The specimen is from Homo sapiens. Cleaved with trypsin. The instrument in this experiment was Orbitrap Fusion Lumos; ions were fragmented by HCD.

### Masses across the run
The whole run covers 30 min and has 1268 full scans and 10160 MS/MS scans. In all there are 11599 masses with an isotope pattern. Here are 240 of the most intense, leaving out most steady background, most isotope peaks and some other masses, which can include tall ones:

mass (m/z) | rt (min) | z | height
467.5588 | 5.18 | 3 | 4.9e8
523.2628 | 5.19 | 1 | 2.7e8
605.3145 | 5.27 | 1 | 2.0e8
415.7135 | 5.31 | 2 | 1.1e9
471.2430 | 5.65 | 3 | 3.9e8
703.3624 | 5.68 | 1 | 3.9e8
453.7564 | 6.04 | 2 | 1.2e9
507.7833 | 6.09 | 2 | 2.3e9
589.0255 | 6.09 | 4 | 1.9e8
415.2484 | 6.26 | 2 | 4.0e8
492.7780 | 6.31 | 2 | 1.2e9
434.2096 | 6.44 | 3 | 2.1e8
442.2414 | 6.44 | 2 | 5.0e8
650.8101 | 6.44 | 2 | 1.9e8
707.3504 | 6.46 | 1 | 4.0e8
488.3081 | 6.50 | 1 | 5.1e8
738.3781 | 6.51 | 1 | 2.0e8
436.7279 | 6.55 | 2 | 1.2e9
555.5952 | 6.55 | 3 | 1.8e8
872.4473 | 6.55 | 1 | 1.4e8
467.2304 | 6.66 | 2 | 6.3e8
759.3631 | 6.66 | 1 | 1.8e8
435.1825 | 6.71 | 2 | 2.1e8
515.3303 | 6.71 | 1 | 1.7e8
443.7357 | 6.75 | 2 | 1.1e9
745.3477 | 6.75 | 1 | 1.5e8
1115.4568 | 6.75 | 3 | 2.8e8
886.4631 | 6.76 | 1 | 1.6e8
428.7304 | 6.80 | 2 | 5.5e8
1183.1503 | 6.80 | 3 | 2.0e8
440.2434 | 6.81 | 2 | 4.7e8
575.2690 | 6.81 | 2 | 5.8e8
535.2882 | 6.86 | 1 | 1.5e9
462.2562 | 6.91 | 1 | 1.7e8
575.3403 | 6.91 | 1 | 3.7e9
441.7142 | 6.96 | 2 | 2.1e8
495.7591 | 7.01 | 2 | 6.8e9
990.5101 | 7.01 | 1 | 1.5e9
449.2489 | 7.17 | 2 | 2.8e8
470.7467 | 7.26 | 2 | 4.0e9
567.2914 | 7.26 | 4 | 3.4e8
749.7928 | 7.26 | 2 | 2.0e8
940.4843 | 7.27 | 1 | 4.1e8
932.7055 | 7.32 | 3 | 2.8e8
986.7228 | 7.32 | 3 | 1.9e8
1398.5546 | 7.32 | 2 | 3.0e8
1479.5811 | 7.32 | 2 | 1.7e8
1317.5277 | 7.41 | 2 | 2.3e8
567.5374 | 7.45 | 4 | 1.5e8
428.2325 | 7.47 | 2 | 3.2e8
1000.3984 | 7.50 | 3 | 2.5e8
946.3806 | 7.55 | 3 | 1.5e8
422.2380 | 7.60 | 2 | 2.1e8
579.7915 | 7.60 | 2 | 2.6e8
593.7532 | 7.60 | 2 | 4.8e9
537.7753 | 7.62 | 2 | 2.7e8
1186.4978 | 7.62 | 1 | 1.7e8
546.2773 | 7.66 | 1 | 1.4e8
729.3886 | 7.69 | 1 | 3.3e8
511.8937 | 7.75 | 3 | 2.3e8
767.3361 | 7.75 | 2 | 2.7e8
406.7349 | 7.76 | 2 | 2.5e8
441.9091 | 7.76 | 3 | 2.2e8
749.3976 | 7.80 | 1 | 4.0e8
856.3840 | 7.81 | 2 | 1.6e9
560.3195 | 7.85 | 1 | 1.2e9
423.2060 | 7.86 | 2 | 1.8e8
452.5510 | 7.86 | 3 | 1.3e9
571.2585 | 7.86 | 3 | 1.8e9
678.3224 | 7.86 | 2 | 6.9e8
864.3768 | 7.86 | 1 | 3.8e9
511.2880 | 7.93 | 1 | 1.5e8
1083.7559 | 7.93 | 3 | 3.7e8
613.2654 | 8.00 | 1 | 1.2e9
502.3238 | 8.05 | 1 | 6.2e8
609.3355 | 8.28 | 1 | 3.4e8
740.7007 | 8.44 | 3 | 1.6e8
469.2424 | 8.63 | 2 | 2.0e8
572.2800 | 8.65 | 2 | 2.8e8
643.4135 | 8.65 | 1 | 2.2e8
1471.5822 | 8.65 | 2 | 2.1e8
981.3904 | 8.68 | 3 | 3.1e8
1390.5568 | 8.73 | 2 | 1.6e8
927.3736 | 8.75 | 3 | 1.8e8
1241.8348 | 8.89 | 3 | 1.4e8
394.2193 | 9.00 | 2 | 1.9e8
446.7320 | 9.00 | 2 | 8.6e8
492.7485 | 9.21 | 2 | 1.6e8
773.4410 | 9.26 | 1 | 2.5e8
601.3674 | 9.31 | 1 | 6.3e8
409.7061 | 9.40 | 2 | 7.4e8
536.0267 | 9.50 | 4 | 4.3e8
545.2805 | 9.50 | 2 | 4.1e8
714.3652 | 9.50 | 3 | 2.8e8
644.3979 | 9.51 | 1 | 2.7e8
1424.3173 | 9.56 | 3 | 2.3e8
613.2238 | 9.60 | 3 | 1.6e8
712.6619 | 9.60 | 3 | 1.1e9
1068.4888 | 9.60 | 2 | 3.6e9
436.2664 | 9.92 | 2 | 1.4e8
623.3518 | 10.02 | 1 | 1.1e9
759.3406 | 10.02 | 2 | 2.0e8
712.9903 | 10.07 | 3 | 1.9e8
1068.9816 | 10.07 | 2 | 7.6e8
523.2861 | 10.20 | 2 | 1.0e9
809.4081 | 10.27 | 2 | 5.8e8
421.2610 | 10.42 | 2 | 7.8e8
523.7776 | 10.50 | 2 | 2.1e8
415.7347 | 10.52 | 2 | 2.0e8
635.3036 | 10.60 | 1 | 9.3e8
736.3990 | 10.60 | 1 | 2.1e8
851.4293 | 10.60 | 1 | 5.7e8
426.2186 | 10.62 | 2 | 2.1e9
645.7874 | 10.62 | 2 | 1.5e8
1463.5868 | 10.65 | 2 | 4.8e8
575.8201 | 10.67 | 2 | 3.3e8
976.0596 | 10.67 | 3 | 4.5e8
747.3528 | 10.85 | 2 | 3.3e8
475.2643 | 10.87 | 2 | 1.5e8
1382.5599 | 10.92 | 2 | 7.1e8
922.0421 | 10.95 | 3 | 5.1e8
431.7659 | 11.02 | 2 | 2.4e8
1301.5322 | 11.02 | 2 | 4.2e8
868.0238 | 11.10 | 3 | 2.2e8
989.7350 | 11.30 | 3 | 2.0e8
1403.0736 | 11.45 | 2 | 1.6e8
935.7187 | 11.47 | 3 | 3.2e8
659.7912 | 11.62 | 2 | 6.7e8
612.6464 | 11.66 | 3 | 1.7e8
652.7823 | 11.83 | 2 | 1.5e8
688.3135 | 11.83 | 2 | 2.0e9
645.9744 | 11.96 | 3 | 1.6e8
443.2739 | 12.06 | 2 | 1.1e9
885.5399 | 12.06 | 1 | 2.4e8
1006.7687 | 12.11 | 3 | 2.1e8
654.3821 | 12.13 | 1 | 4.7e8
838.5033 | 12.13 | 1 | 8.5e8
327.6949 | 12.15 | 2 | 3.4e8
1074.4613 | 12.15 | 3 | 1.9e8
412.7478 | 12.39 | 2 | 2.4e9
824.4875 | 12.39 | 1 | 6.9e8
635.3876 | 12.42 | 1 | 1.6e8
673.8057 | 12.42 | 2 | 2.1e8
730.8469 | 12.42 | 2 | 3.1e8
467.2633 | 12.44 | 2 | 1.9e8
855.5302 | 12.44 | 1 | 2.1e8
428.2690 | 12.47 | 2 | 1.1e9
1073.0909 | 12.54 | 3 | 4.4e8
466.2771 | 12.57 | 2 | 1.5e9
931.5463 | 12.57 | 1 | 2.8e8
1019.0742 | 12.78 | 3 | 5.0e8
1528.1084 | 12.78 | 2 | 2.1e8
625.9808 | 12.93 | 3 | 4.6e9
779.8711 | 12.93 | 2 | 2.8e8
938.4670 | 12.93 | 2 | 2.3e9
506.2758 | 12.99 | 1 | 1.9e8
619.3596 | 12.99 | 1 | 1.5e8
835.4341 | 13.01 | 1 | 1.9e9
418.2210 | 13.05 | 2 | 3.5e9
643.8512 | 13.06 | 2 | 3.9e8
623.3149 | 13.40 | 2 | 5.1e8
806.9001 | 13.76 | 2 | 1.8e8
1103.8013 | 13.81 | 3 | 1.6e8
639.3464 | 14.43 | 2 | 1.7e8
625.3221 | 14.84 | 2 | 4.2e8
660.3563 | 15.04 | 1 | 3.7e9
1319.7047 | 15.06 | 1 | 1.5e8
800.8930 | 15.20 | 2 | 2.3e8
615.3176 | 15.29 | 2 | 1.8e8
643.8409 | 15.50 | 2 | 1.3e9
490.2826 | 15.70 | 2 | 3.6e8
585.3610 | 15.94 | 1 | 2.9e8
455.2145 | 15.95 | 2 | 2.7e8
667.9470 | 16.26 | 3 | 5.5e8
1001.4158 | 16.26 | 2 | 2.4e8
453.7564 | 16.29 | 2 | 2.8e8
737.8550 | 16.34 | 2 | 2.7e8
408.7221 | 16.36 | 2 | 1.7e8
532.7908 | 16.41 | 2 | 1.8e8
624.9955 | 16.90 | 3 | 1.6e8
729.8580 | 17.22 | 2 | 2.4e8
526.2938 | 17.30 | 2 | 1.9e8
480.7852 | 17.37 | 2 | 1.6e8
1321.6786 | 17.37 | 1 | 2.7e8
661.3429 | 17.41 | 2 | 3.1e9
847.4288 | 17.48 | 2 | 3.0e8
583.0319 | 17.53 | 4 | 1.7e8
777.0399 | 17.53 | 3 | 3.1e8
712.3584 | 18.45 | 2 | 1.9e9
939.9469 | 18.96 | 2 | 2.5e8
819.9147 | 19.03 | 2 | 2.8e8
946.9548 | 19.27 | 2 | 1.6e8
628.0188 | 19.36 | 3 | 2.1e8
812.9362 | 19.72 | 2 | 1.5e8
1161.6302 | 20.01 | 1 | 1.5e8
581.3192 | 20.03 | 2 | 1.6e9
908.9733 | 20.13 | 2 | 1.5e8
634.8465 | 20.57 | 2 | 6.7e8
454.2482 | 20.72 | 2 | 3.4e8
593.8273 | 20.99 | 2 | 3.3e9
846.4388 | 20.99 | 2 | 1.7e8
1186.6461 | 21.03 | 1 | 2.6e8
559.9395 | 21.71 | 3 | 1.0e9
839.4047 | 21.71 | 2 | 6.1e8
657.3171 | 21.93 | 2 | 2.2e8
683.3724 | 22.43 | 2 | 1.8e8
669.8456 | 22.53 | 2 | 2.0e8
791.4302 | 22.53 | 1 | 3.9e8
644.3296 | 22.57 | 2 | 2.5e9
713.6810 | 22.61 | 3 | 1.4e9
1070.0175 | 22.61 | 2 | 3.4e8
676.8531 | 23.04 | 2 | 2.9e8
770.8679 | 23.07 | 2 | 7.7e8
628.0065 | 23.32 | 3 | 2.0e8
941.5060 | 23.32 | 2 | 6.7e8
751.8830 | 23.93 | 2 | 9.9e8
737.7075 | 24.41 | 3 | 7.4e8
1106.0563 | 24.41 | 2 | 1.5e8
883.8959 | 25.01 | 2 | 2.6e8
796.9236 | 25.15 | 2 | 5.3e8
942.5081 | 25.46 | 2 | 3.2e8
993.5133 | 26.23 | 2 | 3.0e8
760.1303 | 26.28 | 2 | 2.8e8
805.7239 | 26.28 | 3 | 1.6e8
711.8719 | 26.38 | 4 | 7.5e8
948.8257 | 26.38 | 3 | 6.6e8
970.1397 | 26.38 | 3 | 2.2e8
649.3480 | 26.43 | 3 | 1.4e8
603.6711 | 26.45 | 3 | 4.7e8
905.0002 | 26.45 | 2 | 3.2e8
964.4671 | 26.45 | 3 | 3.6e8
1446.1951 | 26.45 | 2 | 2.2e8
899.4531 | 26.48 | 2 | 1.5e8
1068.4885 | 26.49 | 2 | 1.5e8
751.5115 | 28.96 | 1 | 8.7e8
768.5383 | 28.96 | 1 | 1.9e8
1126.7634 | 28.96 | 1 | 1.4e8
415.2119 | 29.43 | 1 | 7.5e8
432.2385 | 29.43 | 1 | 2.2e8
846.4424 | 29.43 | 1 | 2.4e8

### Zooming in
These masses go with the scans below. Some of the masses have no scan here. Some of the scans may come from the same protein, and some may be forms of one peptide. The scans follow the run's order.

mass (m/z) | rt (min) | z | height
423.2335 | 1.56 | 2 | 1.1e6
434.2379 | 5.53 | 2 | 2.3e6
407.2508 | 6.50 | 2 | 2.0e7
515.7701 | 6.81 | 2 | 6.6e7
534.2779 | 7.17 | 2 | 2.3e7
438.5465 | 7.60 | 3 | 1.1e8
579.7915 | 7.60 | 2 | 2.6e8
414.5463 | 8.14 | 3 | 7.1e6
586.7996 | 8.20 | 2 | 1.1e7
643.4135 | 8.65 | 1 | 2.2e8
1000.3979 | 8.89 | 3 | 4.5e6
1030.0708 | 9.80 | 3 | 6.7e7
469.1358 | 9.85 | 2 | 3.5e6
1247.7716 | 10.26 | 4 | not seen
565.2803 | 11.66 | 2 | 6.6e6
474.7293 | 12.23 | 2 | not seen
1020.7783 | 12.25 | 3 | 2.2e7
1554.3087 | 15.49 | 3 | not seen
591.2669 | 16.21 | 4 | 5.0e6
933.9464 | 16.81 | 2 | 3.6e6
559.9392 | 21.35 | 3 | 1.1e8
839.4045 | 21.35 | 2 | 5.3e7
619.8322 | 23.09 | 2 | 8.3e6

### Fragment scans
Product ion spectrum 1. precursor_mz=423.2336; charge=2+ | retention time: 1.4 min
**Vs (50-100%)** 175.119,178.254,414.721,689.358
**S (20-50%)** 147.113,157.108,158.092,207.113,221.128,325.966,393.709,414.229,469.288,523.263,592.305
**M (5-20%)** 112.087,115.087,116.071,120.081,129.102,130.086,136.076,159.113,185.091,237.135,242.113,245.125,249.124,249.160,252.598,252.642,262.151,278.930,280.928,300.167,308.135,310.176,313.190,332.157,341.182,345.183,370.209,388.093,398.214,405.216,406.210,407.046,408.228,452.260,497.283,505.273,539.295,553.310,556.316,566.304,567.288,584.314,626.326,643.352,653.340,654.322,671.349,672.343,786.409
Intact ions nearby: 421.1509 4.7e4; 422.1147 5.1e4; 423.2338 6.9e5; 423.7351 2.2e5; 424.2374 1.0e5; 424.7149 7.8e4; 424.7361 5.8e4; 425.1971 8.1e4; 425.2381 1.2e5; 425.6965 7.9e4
Likeliest peptide: RPDKSSR 95%
From: CASP8-associated protein 2 (CASP8AP2, Q9UKL3)
Marked peaks:
imm R-NH3: 112.087
y1-H2O: 157.108
y1-NH3: 158.092
y1: 175.119
b2-NH3: 237.135
y2-NH3: 245.125
y2: 262.151
y3-NH3: 332.157
internal PDK: 341.182
y6++: 345.183
precursor-H2O++: 414.229
precursor-NH3++: 414.721
a4: 469.288
b4: 497.283
a5: 556.316
b5-H2O: 566.304
b5-NH3: 567.288
b5: 584.314
y5: 592.305
a6: 643.352
b6-H2O: 653.340
b6-NH3: 654.322
b6: 671.349
y6: 689.358

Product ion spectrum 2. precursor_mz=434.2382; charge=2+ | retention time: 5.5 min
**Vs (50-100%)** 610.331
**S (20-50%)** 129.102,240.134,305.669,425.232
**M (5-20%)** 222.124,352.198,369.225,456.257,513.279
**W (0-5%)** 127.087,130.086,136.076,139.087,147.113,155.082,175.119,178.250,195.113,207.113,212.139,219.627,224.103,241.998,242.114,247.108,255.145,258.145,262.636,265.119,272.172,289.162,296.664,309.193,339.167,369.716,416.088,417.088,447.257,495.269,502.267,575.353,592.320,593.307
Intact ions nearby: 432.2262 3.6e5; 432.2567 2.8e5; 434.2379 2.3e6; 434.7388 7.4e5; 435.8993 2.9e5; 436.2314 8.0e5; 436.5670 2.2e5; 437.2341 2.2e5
Likeliest peptide: EKPGSPPR 99%
From: Fibronectin (FN1, P02751)
Marked peaks:
internal PG-CO: 127.087
internal PG: 155.082
y1: 175.119
internal PP: 195.113
y4-H2O++: 219.627
internal PGS-H2O: 224.103
b2-H2O: 240.134
internal PGS: 242.114
y2-NH3: 255.145
b2: 258.145
y2: 272.172
y6-H2O++: 296.664
y6++: 305.669
internal PGSP: 339.167
y3-NH3: 352.198
y3: 369.225
y7++: 369.716
precursor-H2O++: 425.232
y4: 456.257
y5-H2O: 495.269
y5: 513.279
y6-H2O: 592.320
y6-NH3: 593.307
y6: 610.331

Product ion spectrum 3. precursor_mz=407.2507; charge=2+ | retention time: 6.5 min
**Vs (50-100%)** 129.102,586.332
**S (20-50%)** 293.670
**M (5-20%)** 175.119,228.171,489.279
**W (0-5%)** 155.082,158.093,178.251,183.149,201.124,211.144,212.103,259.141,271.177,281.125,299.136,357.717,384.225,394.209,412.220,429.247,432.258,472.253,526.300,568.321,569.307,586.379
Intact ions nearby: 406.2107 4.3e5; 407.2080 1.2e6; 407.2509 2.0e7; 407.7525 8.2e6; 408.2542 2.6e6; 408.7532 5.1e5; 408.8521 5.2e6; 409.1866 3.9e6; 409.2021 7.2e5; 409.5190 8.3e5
Likeliest peptide: VKPGGSLR 99%
From: Immunoglobulin heavy variable 3-21 (IGHV3-21, A0A0B4J1V1) (or a close relative)
Marked peaks:
internal PG: 155.082
y1-NH3: 158.093
y1: 175.119
internal SL: 201.124
b2-NH3: 211.144
internal PGG: 212.103
b2: 228.171
y2-NH3: 271.177
y6++: 293.670
internal PGGS: 299.136
y7++: 357.717
internal PGGSL: 412.220
y4: 432.258
y5-NH3: 472.253
y5: 489.279
b6: 526.300
y6-H2O: 568.321
y6-NH3: 569.307
y6: 586.332

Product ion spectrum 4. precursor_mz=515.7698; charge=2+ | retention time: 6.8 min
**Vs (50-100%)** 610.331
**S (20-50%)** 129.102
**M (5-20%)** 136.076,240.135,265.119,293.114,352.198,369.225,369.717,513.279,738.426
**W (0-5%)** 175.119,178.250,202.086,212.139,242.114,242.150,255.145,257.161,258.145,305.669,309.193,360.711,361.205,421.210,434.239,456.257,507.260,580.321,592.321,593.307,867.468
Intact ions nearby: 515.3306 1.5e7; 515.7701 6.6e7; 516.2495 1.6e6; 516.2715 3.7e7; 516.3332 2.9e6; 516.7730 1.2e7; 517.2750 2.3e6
Against scan 2, the neutral mass is about 163.06 Da heavier. Recurring here: scan 2's y1, y3, y4, y5, y6, y6++ and y7++. Moved by the same mass: that scan's b2 to 421.210 (b3 here).
Likeliest peptide: YEKPGSPPR 99%
From: Fibronectin (FN1, P02751)
Marked peaks:
imm Y: 136.076
y1: 175.119
internal EK-H2O: 240.135
internal PGS: 242.114
y2-NH3: 255.145
internal EK: 258.145
a2: 265.119
b2: 293.114
y6++: 305.669
y3-NH3: 352.198
y7-H2O++: 360.711
y7-NH3++: 361.205
y3: 369.225
y7++: 369.717
b3: 421.210
y8++: 434.239
y4: 456.257
precursor-NH3++: 507.260
y5: 513.279
y6-H2O: 592.321
y6-NH3: 593.307
y6: 610.331
y7: 738.426
y8: 867.468

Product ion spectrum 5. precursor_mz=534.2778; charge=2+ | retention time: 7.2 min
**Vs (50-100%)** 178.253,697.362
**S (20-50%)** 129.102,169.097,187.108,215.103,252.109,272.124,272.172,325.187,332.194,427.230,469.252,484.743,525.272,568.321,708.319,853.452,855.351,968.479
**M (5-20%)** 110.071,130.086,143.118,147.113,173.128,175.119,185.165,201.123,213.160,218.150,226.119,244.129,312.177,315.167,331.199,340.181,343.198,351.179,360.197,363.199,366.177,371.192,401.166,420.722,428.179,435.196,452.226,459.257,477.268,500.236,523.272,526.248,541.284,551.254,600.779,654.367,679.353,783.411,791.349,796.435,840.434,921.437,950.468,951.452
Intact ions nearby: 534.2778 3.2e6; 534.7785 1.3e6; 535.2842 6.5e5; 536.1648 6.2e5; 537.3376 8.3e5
Likeliest peptide: VDGVEVHNAK 99%
From: Immunoglobulin gamma-1 heavy chain (P0DOX5) (or a close relative)
Marked peaks:
imm H: 110.071
y1-H2O: 129.102
y1-NH3: 130.086
y1: 147.113
a2: 187.108
y2-NH3: 201.123
b2: 215.103
y2: 218.150
a3: 244.129
internal HN: 252.109
b3: 272.124
y3-NH3: 315.167
y3: 332.194
y6-H2O++: 340.181
a4: 343.198
internal VHN: 351.179
internal EVH: 366.177
b4: 371.192
internal DGVE: 401.166
y8++: 427.230
y4-NH3: 452.226
y4: 469.252
y9++: 484.743
b5: 500.236
precursor-H2O++: 525.272
y5: 568.321
y6-H2O: 679.353
y6: 697.362
y7: 796.435
y8: 853.452
b9: 921.437
y9-H2O: 950.468
y9-NH3: 951.452
y9: 968.479

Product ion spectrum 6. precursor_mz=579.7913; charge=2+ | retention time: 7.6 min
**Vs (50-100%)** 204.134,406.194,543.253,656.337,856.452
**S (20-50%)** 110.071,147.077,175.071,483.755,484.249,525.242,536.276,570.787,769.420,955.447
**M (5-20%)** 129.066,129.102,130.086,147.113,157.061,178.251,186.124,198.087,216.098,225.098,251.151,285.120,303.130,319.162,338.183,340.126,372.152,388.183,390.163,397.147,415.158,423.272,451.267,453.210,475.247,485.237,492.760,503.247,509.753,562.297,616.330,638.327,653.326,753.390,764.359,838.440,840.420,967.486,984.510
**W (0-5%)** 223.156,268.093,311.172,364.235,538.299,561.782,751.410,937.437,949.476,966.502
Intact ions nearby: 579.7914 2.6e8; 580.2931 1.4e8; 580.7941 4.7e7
Likeliest peptide: SSQSLLHSDGK 99%
From: Immunoglobulin kappa variable 2D-29 (IGKV2D-29, A0A075B6S2) (or a close relative)
Marked peaks:
imm H: 110.071
y1-H2O: 129.102
y1-NH3: 130.086
a2: 147.077
y1: 147.113
b2-H2O: 157.061
b2: 175.071
y2-H2O: 186.124
internal SQ-H2O: 198.087
y2: 204.134
internal SQ: 216.098
internal LH-CO: 223.156
internal HS: 225.098
internal LH: 251.151
b3-H2O: 285.120
b3: 303.130
y3: 319.162
internal LHS: 338.183
internal HSD: 340.126
internal LLH: 364.235
b4-H2O: 372.152
y4-H2O: 388.183
b4: 390.163
internal HSDG: 397.147
y4: 406.194
internal SLLH: 451.267
internal LHSD: 453.210
y9-H2O++: 483.755
y9-NH3++: 484.249
b5-H2O: 485.237
y9++: 492.760
b5: 503.247
y5-H2O: 525.242
y10++: 536.276
y5: 543.253
precursor-H2O++: 570.787
b6: 616.330
y6-H2O: 638.327
y6: 656.337
y7-H2O: 751.410
b7: 753.390
y7: 769.420
y8-H2O: 838.440
b8: 840.420
y8: 856.452
b9-H2O: 937.437
b9: 955.447
y9-H2O: 966.502
y9-NH3: 967.486
y9: 984.510

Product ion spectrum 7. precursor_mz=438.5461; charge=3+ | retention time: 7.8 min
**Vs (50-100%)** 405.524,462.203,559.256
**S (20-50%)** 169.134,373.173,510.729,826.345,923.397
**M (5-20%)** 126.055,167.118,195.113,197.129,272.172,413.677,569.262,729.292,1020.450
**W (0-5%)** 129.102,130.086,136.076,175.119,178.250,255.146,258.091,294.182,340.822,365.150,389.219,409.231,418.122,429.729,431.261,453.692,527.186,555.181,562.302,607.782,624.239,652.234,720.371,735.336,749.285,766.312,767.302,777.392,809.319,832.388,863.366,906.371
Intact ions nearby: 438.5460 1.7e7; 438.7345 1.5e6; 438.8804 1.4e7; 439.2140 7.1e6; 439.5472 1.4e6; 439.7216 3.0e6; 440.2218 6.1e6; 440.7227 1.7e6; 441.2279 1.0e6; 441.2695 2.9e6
Likeliest peptide: VPPPPPC[+57.0215]C[+57.0215]HPR 99%
From: Immunoglobulin alpha-2 heavy chain (P0DOX2) (or a close relative)
Marked peaks:
internal PP-CO: 167.118
a2: 169.134
y1: 175.119
internal PP: 195.113
b2: 197.129
y2-NH3: 255.146
internal PC[+57.0215]: 258.091
y2: 272.172
b3: 294.182
y8+++: 340.822
y5++: 365.150
y9+++: 373.173
internal PPPP: 389.219
y10+++: 405.524
y3: 409.231
y6++: 413.677
internal PC[+57.0215]C[+57.0215]: 418.122
y7-NH3++: 453.692
y7++: 462.203
y8++: 510.729
internal PC[+57.0215]C[+57.0215]H: 555.181
y9++: 559.256
y4: 569.262
y10++: 607.782
internal PPC[+57.0215]C[+57.0215]H: 652.234
y5: 729.292
internal PPPC[+57.0215]C[+57.0215]H: 749.285
y6-NH3: 809.319
y6: 826.345
y7-NH3: 906.371
y7: 923.397
y8: 1020.450

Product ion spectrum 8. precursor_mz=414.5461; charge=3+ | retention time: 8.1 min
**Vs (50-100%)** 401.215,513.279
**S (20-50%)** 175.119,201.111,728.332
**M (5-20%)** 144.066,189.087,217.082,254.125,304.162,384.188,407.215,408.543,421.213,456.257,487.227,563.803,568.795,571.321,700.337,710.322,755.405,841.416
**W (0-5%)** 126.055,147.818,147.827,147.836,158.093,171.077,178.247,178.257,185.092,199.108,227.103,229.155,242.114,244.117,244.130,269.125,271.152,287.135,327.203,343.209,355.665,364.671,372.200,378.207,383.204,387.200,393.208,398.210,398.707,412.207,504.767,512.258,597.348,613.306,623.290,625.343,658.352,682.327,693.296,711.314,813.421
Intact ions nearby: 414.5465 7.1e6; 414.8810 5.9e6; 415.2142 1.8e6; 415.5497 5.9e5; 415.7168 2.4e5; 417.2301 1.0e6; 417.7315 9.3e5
Likeliest peptide: no confident match

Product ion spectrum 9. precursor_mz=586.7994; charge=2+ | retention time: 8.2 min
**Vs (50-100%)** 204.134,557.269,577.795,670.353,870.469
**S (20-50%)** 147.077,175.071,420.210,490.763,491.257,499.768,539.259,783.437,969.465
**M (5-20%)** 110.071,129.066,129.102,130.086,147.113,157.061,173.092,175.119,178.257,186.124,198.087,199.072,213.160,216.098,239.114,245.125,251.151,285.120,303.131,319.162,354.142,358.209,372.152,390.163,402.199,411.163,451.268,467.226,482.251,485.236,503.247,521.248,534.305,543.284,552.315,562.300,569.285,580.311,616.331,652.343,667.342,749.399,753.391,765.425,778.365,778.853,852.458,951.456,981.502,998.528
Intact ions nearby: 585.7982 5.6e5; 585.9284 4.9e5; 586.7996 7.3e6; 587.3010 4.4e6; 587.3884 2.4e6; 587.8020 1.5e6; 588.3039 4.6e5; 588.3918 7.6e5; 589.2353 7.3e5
Likeliest peptide: no confident match

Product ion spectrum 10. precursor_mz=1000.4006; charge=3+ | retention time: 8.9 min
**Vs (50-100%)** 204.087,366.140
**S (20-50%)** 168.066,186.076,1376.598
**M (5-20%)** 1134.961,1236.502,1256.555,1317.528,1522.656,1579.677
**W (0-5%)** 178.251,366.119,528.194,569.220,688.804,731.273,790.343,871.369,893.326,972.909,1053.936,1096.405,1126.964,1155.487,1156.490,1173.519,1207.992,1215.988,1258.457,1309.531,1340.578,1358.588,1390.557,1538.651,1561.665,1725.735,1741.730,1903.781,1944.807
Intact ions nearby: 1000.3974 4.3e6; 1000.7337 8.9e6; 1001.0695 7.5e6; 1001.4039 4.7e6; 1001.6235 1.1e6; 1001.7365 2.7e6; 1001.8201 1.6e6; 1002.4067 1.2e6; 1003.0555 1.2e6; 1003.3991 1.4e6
Likeliest peptide: not identified

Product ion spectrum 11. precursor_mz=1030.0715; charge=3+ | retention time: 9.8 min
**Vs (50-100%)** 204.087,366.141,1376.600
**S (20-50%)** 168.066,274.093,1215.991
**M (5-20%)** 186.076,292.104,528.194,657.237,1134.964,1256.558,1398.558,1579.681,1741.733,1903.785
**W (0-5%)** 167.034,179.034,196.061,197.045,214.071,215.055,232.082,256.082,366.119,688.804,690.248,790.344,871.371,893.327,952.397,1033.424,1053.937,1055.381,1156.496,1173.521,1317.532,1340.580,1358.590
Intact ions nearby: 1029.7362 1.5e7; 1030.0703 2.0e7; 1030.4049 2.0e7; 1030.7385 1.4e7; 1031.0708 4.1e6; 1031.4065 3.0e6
Likeliest peptide: unknown

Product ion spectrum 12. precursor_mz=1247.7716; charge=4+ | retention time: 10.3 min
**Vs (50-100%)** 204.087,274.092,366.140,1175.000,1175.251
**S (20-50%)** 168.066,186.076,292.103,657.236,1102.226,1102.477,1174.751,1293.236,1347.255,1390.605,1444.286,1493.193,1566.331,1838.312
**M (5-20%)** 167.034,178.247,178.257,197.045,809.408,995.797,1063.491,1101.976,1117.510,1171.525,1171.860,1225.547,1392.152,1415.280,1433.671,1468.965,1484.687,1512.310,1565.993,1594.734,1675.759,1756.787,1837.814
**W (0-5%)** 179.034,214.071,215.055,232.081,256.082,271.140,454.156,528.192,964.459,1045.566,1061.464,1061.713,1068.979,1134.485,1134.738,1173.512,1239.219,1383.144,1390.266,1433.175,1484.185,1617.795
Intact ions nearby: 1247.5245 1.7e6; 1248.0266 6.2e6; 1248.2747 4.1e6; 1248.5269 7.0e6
Likeliest peptide: not identified

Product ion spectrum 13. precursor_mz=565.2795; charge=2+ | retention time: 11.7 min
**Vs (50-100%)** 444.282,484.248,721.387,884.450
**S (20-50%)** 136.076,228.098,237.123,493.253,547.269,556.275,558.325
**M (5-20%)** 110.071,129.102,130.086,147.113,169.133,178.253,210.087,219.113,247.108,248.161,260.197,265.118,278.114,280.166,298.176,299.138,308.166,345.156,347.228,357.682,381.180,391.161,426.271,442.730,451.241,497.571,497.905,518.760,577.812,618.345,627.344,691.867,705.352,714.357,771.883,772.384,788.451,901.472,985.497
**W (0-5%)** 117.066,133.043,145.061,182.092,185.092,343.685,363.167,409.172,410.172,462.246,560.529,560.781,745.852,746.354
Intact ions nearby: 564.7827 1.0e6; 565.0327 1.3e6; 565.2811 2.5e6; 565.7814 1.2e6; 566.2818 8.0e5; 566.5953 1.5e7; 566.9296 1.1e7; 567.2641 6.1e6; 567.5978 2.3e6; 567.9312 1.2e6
Likeliest peptide: GSTYYNPSLK 99%
From: Immunoglobulin heavy variable 4-31 (IGHV4-31, P0DP07) (or a close relative)
Marked peaks:
a2: 117.066
y1-H2O: 129.102
y1-NH3: 130.086
imm Y: 136.076
b2: 145.061
y1: 147.113
internal PS: 185.092
b3-H2O: 228.098
internal TY-CO: 237.123
internal TY-H2O: 247.108
y2: 260.197
internal TY: 265.118
internal YN: 278.114
internal PSL-H2O: 280.166
internal PSL: 298.176
y3: 347.228
a4: 381.180
b4-H2O: 391.161
b4: 409.172
y4-H2O: 426.271
y7++: 442.730
y4: 444.282
y8-H2O++: 484.248
y8++: 493.253
precursor-H2O++: 556.275
y5: 558.325
y6: 721.387
y7: 884.450
y8: 985.497

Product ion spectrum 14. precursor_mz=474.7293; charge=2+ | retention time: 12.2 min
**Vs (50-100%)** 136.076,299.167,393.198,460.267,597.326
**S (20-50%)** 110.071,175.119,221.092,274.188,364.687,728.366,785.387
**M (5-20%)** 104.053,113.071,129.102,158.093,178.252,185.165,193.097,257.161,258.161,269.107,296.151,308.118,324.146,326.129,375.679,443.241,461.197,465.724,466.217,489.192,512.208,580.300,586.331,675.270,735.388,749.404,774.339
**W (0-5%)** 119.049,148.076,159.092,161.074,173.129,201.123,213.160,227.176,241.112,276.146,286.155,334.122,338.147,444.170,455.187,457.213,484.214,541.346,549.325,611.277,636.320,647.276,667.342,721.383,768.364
Likeliest peptide: YGMHWVR 99%
From: Immunoglobulin heavy variable 3-30-5 (IGHV3-30-5, P0DP03) (or a close relative)
Marked peaks:
imm M: 104.053
imm H: 110.071
imm Y: 136.076
y1-NH3: 158.093
imm W: 159.092
y1: 175.119
a2: 193.097
b2: 221.092
internal MH-CO: 241.112
y2-NH3: 257.161
internal WV-CO: 258.161
internal MH: 269.107
y2: 274.188
internal WV: 286.155
internal HW-CO: 296.151
y4++: 299.167
internal HW: 324.146
internal GMH: 326.129
b3-H2O: 334.122
y5++: 364.687
y6++: 393.198
y3-NH3: 443.241
internal MHW: 455.187
y3: 460.267
a4: 461.197
precursor-H2O++: 465.724
precursor-NH3++: 466.217
b4: 489.192
internal GMHW: 512.208
y4-NH3: 580.300
y4: 597.326
a5: 647.276
b5: 675.270
y5: 728.366
y6-NH3: 768.364
b6: 774.339
y6: 785.387

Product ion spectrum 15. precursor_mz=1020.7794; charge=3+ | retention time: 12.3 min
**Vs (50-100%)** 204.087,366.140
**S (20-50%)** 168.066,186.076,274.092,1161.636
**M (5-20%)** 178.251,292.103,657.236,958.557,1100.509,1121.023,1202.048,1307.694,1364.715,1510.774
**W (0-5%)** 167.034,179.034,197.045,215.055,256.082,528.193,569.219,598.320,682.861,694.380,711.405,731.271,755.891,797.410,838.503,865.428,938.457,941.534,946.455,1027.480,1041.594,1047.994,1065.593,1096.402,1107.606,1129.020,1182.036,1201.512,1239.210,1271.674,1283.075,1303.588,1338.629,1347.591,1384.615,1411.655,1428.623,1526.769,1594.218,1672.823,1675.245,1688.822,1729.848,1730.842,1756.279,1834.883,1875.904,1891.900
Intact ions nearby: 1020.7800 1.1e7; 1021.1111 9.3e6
Likeliest peptide: TPLTAN[+2100.7615]ITK with an M+1 precursor 90%
From: Immunoglobulin alpha-2 heavy chain (P0DOX2) (or a close relative)
Marked peaks:
oxonium HexNAc-2H2O: 168.066
oxonium HexNAc-H2O: 186.076
oxonium HexNAc: 204.087
oxonium NeuAc-H2O: 274.092
oxonium NeuAc: 292.103
oxonium HexHexNAc: 366.140
oxonium Hex2HexNAc: 528.193
b6: 598.320
oxonium HexHexNAcNeuAc: 657.236
Y2++: 682.861
b7-NH3: 694.380
b7: 711.405
Y2+Fuc++: 755.891
Y0: 958.557
Y1: 1161.636
Y1+Fuc: 1307.694
Y2: 1364.715
Y2+Fuc: 1510.774
Y3: 1526.769
Y4: 1688.822

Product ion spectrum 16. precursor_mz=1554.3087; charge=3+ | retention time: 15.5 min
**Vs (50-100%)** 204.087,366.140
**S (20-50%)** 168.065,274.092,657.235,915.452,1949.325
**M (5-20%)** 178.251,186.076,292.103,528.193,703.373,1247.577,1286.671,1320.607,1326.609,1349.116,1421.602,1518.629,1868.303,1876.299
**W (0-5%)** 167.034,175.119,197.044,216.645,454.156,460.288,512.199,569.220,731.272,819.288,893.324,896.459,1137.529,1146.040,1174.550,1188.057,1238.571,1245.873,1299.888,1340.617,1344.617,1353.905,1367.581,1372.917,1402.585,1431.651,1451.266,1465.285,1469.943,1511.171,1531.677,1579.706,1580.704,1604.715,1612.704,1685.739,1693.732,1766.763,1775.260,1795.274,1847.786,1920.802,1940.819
Likeliest peptide: not identified

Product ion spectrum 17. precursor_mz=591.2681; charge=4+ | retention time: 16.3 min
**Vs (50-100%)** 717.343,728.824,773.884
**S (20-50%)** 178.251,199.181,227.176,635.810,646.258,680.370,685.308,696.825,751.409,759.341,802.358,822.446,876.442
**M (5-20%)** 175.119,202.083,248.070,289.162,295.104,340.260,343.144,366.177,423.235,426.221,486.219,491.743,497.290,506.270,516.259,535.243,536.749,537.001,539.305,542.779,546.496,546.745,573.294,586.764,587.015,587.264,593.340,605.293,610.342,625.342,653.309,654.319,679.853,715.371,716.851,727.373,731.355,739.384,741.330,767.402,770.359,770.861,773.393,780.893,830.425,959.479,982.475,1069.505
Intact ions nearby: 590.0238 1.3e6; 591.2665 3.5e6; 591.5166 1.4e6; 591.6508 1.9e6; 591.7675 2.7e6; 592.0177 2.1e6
Likeliest peptide: W[+31.9898]QQGNIFSC[+57.0215]SVM[+15.9949]HEALHNR 85%; alternatively another sequence or form 15%
From: Immunoglobulin heavy constant gamma 3 (IGHG3, P01860)
Marked peaks:
y1: 175.119
y2: 289.162
y3: 426.221
y12+++: 486.219
y13+++: 535.243
y18++++: 536.749
y18++++ isotope: 537.001
y4: 539.305
y10-CH4SO++: 573.294
precursor-H2O++++: 586.764
precursor-NH3++++: 587.015
precursor-NH3++++ isotope: 587.264
y10++: 605.293
y5: 610.342
b5: 646.258
y11-CH4SO++: 653.309
y11++: 685.308
y12-CH4SO++: 696.825
y12++: 728.824
y6: 739.384
b6-H2O: 741.330
b6: 759.341
y13-CH4SO++: 770.359
y13-CH4SO++ isotope: 770.861
y13++: 802.358
y7: 876.442
y8-CH4SO: 959.479

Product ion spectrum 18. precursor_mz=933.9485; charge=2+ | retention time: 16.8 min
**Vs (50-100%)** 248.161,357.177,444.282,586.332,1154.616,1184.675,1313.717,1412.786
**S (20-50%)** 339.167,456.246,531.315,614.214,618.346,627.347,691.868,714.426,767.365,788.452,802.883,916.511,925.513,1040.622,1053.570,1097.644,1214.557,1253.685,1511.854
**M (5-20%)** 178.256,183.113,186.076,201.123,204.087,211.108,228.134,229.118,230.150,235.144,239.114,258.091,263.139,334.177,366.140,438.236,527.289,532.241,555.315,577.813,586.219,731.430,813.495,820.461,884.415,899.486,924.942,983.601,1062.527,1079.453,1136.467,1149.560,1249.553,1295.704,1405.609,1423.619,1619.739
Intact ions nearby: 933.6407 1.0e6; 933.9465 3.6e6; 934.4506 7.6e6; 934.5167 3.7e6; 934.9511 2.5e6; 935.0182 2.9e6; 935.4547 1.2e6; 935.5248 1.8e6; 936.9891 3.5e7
Likeliest peptide: VYAC[+47.9847]EVTHQGLSSPVTK 90%
From: Immunoglobulin kappa light chain (P0DOX7) (or a close relative)
Marked peaks:
internal VT-H2O: 183.113
internal VT: 201.123
internal EV-H2O: 211.108
internal EV: 229.118
y2-H2O: 230.150
a2: 235.144
internal TH: 239.114
y2: 248.161
b2: 263.139
b3: 334.177
y4: 444.282
y10++: 527.289
y5: 531.315
y11++: 577.813
a5: 586.219
b5: 614.214
y6: 618.346
y12++: 627.347
y13++: 691.868
y7: 731.430
y14++: 767.365
y8: 788.452
y15++: 802.883
y16++: 884.415
y9-NH3: 899.486
y9: 916.511
precursor-H2O++: 924.942
y10: 1053.570
b9: 1079.453
b10: 1136.467
y11: 1154.616
b11: 1249.553
y12: 1253.685
b13-H2O: 1405.609
b13: 1423.619
b15: 1619.739

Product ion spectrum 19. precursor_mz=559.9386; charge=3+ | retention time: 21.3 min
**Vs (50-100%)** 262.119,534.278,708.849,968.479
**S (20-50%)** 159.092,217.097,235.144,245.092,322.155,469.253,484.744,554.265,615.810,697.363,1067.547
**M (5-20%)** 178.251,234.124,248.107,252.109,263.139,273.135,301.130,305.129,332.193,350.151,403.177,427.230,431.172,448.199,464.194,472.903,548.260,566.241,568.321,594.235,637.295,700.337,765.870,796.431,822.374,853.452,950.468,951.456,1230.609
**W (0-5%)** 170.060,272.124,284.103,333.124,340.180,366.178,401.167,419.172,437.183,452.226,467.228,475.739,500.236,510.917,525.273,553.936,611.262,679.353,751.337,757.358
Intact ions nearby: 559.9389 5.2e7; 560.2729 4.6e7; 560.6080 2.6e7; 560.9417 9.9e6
Compared with scan 5, the neutral mass is about 610.25 Da heavier. Shared peaks include scan 5's y4, y5, y6, y7, y8, y8++, y9 and y9++.
Likeliest peptide: FNWYVDGVEVHNAK 99%
From: Immunoglobulin gamma-1 heavy chain (P0DOX5) (or a close relative)
Marked peaks:
imm W: 159.092
a2: 234.124
internal YV-CO: 235.144
b2-NH3: 245.092
internal HN: 252.109
b2: 262.119
internal YV: 263.139
internal VDG: 272.124
internal NW-CO: 273.135
internal NW: 301.130
internal WY-CO: 322.155
y3: 332.193
y6-H2O++: 340.180
internal WY: 350.151
internal EVH: 366.178
internal DGVE: 401.167
y8++: 427.230
b3-NH3: 431.172
b3: 448.199
y4-NH3: 452.226
internal NWY: 464.194
y4: 469.253
y12+++: 472.903
y9-H2O++: 475.739
y9++: 484.744
y13+++: 510.917
y10-H2O++: 525.273
y10++: 534.278
precursor-H2O+++: 553.936
precursor-NH3+++: 554.265
y5: 568.321
b4-NH3: 594.235
b4: 611.262
y11++: 615.810
y6-H2O: 679.353
y6: 697.363
y12-NH3++: 700.337
y12++: 708.849
y13++: 765.870
y7: 796.431
y8: 853.452
y9-H2O: 950.468
y9-NH3: 951.456
y9: 968.479
y10: 1067.547
y11: 1230.609

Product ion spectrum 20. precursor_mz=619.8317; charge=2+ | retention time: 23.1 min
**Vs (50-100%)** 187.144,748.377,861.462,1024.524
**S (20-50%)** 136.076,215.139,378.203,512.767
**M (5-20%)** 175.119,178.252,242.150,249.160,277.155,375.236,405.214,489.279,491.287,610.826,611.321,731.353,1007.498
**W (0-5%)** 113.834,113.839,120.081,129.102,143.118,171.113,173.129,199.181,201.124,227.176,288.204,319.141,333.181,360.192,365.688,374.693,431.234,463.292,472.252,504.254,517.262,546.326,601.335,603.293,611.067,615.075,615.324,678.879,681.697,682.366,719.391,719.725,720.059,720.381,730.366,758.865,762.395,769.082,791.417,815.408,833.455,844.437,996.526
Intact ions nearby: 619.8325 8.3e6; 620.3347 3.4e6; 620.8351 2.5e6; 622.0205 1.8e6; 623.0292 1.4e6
Likeliest peptide: TLYLQMNSLR 99%
From: Immunoglobulin heavy variable 3-23 (IGHV3-23, P01764) (or a close relative)
Marked peaks:
imm Y: 136.076
internal SL-CO: 173.129
y1: 175.119
a2: 187.144
internal SL: 201.124
b2: 215.139
internal LQ: 242.150
internal LY-CO: 249.160
internal LY: 277.155
y2: 288.204
b3-H2O: 360.192
y6-H2O++: 365.688
y6++: 374.693
y3: 375.236
b3: 378.203
internal YLQ: 405.214
y7++: 431.234
a4: 463.292
y4-NH3: 472.252
y4: 489.279
b4: 491.287
y8-NH3++: 504.254
y8++: 512.767
b5-H2O: 601.335
y5-NH3: 603.293
precursor-H2O++: 610.826
precursor-NH3++: 611.321
y6-H2O: 730.366
y6-NH3: 731.353
y6: 748.377
y7-NH3: 844.437
y7: 861.462
y8-NH3: 1007.498
y8: 1024.524

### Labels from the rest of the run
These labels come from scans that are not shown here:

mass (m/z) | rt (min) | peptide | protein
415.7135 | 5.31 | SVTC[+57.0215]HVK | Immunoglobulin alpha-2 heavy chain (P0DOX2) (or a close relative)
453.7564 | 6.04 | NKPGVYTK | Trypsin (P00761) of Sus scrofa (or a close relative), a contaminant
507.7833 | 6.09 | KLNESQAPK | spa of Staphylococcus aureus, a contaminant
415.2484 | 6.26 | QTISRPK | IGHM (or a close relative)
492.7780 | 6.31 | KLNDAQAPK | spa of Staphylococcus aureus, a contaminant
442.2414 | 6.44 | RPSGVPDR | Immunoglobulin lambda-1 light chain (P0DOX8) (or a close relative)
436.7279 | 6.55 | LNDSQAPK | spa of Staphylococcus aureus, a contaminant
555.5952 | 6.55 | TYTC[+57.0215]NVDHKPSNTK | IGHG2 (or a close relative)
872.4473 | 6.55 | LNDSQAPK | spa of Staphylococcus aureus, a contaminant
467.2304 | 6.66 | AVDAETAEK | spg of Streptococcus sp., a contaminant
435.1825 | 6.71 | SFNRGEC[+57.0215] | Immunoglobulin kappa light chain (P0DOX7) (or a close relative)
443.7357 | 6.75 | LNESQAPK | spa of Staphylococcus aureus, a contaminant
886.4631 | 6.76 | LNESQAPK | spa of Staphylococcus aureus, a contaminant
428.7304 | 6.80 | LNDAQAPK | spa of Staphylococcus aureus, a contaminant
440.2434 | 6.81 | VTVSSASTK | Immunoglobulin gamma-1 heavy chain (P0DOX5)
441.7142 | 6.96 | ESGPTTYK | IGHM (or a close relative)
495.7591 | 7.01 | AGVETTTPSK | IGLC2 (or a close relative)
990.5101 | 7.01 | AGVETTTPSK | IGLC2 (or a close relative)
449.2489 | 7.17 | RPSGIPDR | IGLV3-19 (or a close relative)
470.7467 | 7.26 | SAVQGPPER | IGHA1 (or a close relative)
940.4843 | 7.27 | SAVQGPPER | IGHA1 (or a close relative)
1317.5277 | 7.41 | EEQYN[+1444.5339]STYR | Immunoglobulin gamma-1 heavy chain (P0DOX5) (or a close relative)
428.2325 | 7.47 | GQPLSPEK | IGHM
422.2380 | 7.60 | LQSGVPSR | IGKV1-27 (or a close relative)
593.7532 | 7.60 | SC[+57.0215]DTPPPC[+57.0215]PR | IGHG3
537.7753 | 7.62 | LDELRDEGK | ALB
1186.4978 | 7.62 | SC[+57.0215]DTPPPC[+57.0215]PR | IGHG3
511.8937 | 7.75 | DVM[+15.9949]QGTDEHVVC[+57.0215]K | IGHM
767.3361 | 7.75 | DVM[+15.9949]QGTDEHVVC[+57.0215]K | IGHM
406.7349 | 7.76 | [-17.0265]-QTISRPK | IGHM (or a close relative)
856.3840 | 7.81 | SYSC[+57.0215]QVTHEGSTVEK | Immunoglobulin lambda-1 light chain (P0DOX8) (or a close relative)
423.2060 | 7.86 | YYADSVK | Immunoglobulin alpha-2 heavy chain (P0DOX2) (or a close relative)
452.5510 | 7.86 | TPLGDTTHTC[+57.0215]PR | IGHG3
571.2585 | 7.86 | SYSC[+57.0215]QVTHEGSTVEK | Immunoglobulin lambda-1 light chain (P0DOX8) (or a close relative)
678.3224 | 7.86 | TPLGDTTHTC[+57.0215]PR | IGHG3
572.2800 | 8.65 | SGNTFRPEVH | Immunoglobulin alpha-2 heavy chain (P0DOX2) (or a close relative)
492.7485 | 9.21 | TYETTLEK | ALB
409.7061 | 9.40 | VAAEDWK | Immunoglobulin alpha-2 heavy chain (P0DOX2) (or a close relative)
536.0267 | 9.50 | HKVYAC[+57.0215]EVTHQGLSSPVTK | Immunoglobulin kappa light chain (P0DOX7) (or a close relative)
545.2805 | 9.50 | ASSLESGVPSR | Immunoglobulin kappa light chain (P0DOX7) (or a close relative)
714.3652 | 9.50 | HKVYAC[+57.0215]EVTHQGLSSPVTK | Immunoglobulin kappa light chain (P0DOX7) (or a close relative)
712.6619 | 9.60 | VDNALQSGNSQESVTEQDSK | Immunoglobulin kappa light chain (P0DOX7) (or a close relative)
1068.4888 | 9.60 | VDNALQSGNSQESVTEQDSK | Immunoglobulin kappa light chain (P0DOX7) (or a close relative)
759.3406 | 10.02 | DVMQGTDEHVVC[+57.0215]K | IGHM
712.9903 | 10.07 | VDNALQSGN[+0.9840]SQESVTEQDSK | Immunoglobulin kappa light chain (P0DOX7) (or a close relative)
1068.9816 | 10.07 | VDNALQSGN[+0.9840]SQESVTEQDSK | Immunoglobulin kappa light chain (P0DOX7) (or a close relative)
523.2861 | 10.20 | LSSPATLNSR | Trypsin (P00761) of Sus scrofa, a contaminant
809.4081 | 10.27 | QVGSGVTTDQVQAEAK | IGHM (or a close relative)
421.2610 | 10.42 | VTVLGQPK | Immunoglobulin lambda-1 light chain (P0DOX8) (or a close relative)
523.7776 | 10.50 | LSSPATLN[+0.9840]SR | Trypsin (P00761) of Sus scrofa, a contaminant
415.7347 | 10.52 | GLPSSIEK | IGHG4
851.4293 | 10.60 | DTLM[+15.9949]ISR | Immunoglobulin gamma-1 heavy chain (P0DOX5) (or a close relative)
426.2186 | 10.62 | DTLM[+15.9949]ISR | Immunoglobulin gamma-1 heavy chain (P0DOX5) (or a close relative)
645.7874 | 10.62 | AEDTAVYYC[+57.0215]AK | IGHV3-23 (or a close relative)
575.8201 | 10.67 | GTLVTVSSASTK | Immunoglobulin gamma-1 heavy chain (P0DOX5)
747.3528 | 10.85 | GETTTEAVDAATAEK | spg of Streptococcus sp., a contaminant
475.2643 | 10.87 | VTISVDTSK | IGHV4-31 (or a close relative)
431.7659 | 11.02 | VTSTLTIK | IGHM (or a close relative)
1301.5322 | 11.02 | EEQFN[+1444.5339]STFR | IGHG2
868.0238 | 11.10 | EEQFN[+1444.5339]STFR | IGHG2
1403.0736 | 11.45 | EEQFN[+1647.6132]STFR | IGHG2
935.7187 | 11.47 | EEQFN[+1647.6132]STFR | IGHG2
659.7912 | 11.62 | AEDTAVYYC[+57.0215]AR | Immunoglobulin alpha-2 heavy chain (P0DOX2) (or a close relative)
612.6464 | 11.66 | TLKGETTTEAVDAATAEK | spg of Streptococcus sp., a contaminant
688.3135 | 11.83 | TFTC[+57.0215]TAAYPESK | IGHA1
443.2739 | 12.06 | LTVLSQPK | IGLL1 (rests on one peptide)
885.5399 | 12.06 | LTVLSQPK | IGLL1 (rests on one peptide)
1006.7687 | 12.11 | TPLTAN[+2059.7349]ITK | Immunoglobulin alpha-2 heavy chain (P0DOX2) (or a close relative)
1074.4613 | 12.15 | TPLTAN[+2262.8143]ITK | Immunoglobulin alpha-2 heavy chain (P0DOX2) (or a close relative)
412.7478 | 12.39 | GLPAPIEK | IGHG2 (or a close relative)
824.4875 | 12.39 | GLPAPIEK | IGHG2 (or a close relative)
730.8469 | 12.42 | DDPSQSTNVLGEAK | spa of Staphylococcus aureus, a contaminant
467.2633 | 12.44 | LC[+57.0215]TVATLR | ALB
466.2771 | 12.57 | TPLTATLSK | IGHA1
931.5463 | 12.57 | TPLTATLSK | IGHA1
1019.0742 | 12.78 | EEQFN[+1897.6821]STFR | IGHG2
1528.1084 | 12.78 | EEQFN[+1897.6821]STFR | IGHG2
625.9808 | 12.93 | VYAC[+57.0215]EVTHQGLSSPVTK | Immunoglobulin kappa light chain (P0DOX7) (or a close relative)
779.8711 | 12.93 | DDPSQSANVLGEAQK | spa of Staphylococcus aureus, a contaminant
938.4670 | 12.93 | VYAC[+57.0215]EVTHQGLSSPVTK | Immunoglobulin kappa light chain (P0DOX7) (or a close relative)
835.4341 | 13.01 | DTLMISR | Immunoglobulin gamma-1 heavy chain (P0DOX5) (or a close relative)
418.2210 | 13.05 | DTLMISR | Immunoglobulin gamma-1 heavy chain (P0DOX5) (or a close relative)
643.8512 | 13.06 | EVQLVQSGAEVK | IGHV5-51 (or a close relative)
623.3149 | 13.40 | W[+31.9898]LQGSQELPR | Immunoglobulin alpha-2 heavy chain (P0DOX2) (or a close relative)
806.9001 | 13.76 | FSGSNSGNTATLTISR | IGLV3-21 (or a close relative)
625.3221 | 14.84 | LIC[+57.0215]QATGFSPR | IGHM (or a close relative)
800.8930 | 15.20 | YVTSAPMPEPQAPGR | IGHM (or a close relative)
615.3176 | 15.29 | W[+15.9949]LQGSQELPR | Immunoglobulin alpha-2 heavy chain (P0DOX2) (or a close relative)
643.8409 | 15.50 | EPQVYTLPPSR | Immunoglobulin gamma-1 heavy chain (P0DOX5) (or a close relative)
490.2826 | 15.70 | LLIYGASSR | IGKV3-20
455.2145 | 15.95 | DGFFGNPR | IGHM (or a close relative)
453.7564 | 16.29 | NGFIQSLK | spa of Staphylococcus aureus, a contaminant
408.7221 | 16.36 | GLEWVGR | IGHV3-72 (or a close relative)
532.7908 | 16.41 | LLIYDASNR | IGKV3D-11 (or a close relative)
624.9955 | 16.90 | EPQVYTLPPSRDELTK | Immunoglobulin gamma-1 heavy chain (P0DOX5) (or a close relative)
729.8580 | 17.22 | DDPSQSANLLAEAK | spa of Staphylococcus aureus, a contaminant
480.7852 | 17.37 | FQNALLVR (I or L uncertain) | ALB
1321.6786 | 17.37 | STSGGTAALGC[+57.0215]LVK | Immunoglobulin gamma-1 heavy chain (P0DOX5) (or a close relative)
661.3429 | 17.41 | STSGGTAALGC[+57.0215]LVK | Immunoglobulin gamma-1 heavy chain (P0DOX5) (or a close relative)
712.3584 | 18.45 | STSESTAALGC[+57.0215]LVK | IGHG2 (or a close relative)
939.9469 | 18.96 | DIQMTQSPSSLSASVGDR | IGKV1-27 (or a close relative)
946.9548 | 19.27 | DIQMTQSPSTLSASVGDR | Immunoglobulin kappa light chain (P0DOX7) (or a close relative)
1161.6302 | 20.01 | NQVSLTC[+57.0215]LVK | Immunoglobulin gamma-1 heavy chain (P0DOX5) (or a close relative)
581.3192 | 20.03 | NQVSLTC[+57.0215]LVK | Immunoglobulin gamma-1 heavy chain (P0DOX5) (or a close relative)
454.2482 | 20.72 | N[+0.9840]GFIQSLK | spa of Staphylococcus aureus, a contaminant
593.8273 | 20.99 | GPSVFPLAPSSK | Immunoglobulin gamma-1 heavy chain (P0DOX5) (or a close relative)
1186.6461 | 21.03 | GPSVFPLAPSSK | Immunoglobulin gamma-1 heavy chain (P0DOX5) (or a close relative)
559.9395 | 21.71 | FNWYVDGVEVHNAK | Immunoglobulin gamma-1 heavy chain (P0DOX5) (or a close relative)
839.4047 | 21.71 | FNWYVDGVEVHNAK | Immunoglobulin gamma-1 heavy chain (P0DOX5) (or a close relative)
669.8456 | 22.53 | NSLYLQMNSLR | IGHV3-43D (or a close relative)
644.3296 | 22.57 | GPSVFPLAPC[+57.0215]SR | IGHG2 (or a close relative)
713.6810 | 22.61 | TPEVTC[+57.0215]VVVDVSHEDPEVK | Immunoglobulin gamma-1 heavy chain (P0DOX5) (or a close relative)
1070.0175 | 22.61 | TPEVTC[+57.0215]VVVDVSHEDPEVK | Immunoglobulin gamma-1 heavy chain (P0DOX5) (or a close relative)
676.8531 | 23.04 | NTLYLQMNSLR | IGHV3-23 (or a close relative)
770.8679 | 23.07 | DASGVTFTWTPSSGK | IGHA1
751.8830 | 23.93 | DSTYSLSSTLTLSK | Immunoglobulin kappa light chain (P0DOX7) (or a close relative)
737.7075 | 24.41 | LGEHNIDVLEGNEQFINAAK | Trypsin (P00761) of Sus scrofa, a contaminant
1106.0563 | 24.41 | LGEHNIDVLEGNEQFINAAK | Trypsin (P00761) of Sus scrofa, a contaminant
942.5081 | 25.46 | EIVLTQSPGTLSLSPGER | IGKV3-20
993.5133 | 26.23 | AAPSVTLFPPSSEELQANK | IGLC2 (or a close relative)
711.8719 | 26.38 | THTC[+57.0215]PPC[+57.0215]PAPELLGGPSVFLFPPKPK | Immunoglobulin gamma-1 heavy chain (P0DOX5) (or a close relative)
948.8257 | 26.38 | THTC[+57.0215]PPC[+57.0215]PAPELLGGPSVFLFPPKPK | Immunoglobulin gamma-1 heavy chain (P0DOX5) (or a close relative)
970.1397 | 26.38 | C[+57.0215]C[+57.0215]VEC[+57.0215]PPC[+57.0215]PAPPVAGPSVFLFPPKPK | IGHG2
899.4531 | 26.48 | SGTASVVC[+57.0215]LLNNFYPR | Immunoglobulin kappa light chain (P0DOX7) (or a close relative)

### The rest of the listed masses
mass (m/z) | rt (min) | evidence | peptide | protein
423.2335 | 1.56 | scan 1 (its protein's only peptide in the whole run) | RPDKSSR | CASP8AP2 (rests on one peptide)
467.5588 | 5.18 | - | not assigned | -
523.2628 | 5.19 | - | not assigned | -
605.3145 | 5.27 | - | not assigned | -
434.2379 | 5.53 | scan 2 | EKPGSPPR | FN1
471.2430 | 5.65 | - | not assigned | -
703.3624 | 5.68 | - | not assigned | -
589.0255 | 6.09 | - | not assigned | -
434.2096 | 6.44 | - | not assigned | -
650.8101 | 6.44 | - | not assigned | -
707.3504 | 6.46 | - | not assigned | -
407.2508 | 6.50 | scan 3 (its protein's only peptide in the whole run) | VKPGGSLR | IGHV3-21 (or a close relative) (rests on one peptide)
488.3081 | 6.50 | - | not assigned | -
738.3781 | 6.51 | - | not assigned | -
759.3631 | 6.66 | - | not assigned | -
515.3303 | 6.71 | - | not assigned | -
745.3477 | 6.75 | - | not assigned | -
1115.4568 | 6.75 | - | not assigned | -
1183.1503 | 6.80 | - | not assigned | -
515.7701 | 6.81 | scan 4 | YEKPGSPPR | FN1
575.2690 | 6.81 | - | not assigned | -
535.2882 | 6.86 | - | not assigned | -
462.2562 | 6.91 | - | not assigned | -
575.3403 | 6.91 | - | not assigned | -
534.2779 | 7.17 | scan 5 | VDGVEVHNAK | Immunoglobulin gamma-1 heavy chain (P0DOX5) (or a close relative)
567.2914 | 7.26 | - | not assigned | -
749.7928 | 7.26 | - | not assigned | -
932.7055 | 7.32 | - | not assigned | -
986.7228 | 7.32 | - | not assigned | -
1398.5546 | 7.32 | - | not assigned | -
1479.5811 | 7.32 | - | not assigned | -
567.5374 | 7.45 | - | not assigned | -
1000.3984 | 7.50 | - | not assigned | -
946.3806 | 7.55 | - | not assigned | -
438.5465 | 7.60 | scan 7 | VPPPPPC[+57.0215]C[+57.0215]HPR | Immunoglobulin alpha-2 heavy chain (P0DOX2) (or a close relative)
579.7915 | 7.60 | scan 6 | SSQSLLHSDGK | IGKV2D-29 (or a close relative)
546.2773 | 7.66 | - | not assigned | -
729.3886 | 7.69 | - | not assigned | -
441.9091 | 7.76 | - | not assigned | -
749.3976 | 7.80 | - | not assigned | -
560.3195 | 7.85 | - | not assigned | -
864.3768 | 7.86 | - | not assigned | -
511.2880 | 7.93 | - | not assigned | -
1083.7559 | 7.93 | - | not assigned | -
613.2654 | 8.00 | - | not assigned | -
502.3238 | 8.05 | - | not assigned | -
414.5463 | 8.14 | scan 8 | not assigned | -
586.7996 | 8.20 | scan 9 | not assigned | -
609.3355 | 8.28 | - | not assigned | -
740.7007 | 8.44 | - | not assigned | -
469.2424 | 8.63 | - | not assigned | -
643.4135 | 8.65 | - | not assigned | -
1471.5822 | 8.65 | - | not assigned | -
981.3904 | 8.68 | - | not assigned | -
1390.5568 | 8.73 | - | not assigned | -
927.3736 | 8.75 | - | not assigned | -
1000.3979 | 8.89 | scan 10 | not assigned | -
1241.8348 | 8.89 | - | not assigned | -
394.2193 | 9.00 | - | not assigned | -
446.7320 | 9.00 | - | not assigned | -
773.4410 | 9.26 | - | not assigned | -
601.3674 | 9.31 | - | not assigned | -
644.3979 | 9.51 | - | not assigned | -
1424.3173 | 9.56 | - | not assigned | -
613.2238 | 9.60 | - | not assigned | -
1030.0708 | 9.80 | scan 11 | not assigned | -
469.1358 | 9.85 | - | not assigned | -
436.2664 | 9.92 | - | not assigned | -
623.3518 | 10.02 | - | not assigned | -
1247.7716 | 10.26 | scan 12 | not assigned | -
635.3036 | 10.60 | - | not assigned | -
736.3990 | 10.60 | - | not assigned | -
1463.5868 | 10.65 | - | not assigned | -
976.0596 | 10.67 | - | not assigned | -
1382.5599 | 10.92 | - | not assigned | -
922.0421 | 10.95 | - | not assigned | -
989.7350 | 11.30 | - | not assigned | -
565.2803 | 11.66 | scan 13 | GSTYYNPSLK | IGHV4-31 (or a close relative)
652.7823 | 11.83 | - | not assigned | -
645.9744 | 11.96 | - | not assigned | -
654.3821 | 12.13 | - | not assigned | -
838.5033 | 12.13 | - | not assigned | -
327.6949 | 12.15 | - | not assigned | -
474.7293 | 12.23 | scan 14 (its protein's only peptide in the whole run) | YGMHWVR | IGHV3-30-5 (or a close relative) (rests on one peptide)
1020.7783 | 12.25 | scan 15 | TPLTAN[+2100.7615]ITK with an M+1 precursor | Immunoglobulin alpha-2 heavy chain (P0DOX2) (or a close relative)
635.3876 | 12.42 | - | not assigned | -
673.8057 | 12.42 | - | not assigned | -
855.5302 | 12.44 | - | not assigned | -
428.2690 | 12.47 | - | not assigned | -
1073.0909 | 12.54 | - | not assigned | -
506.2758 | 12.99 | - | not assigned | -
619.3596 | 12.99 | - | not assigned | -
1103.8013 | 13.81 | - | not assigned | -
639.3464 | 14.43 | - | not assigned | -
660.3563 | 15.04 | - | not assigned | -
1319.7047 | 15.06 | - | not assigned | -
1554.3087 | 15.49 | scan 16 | not assigned | -
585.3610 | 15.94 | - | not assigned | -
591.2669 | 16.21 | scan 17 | W[+31.9898]QQGNIFSC[+57.0215]SVM[+15.9949]HEALHNR | IGHG3
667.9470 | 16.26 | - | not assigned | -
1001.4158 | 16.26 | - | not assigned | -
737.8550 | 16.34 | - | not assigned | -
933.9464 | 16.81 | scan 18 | VYAC[+47.9847]EVTHQGLSSPVTK | Immunoglobulin kappa light chain (P0DOX7) (or a close relative)
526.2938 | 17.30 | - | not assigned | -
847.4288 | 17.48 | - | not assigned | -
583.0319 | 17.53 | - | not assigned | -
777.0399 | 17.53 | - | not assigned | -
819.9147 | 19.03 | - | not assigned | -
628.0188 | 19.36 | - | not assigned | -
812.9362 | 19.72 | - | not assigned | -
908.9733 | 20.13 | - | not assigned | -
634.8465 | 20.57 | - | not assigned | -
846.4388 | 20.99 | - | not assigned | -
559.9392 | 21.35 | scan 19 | FNWYVDGVEVHNAK | Immunoglobulin gamma-1 heavy chain (P0DOX5) (or a close relative)
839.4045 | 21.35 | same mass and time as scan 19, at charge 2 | FNWYVDGVEVHNAK | Immunoglobulin gamma-1 heavy chain (P0DOX5) (or a close relative)
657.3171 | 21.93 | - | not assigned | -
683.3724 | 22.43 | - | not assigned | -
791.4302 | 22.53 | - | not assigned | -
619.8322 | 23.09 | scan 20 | TLYLQMNSLR | IGHV3-23 (or a close relative)
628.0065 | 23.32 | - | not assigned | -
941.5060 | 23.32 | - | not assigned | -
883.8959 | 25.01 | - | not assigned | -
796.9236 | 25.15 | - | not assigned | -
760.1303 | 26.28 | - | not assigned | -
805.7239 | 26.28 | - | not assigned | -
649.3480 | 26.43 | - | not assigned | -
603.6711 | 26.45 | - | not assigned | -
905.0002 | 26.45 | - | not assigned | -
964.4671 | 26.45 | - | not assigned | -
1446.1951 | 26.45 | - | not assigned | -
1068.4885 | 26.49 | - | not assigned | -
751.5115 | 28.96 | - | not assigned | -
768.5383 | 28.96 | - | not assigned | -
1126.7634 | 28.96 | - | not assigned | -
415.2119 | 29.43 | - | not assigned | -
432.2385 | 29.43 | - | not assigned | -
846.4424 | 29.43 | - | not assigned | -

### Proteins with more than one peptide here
- Scans 2 and 4: 2 peptides of Fibronectin (FN1, P02751). These scans cover residues 2028-2036 of its 2477 residues.
- Scans 5 and 19: 2 peptides of Immunoglobulin gamma-1 heavy chain (P0DOX5). These scans cover residues 277-290 of its 449 residues. Each could also come from a close relative.
- Scans 7 and 15: 2 peptides of Immunoglobulin alpha-2 heavy chain (P0DOX2). These scans cover residues 218-228 and 315-323 of its 455 residues. Each could also come from a close relative.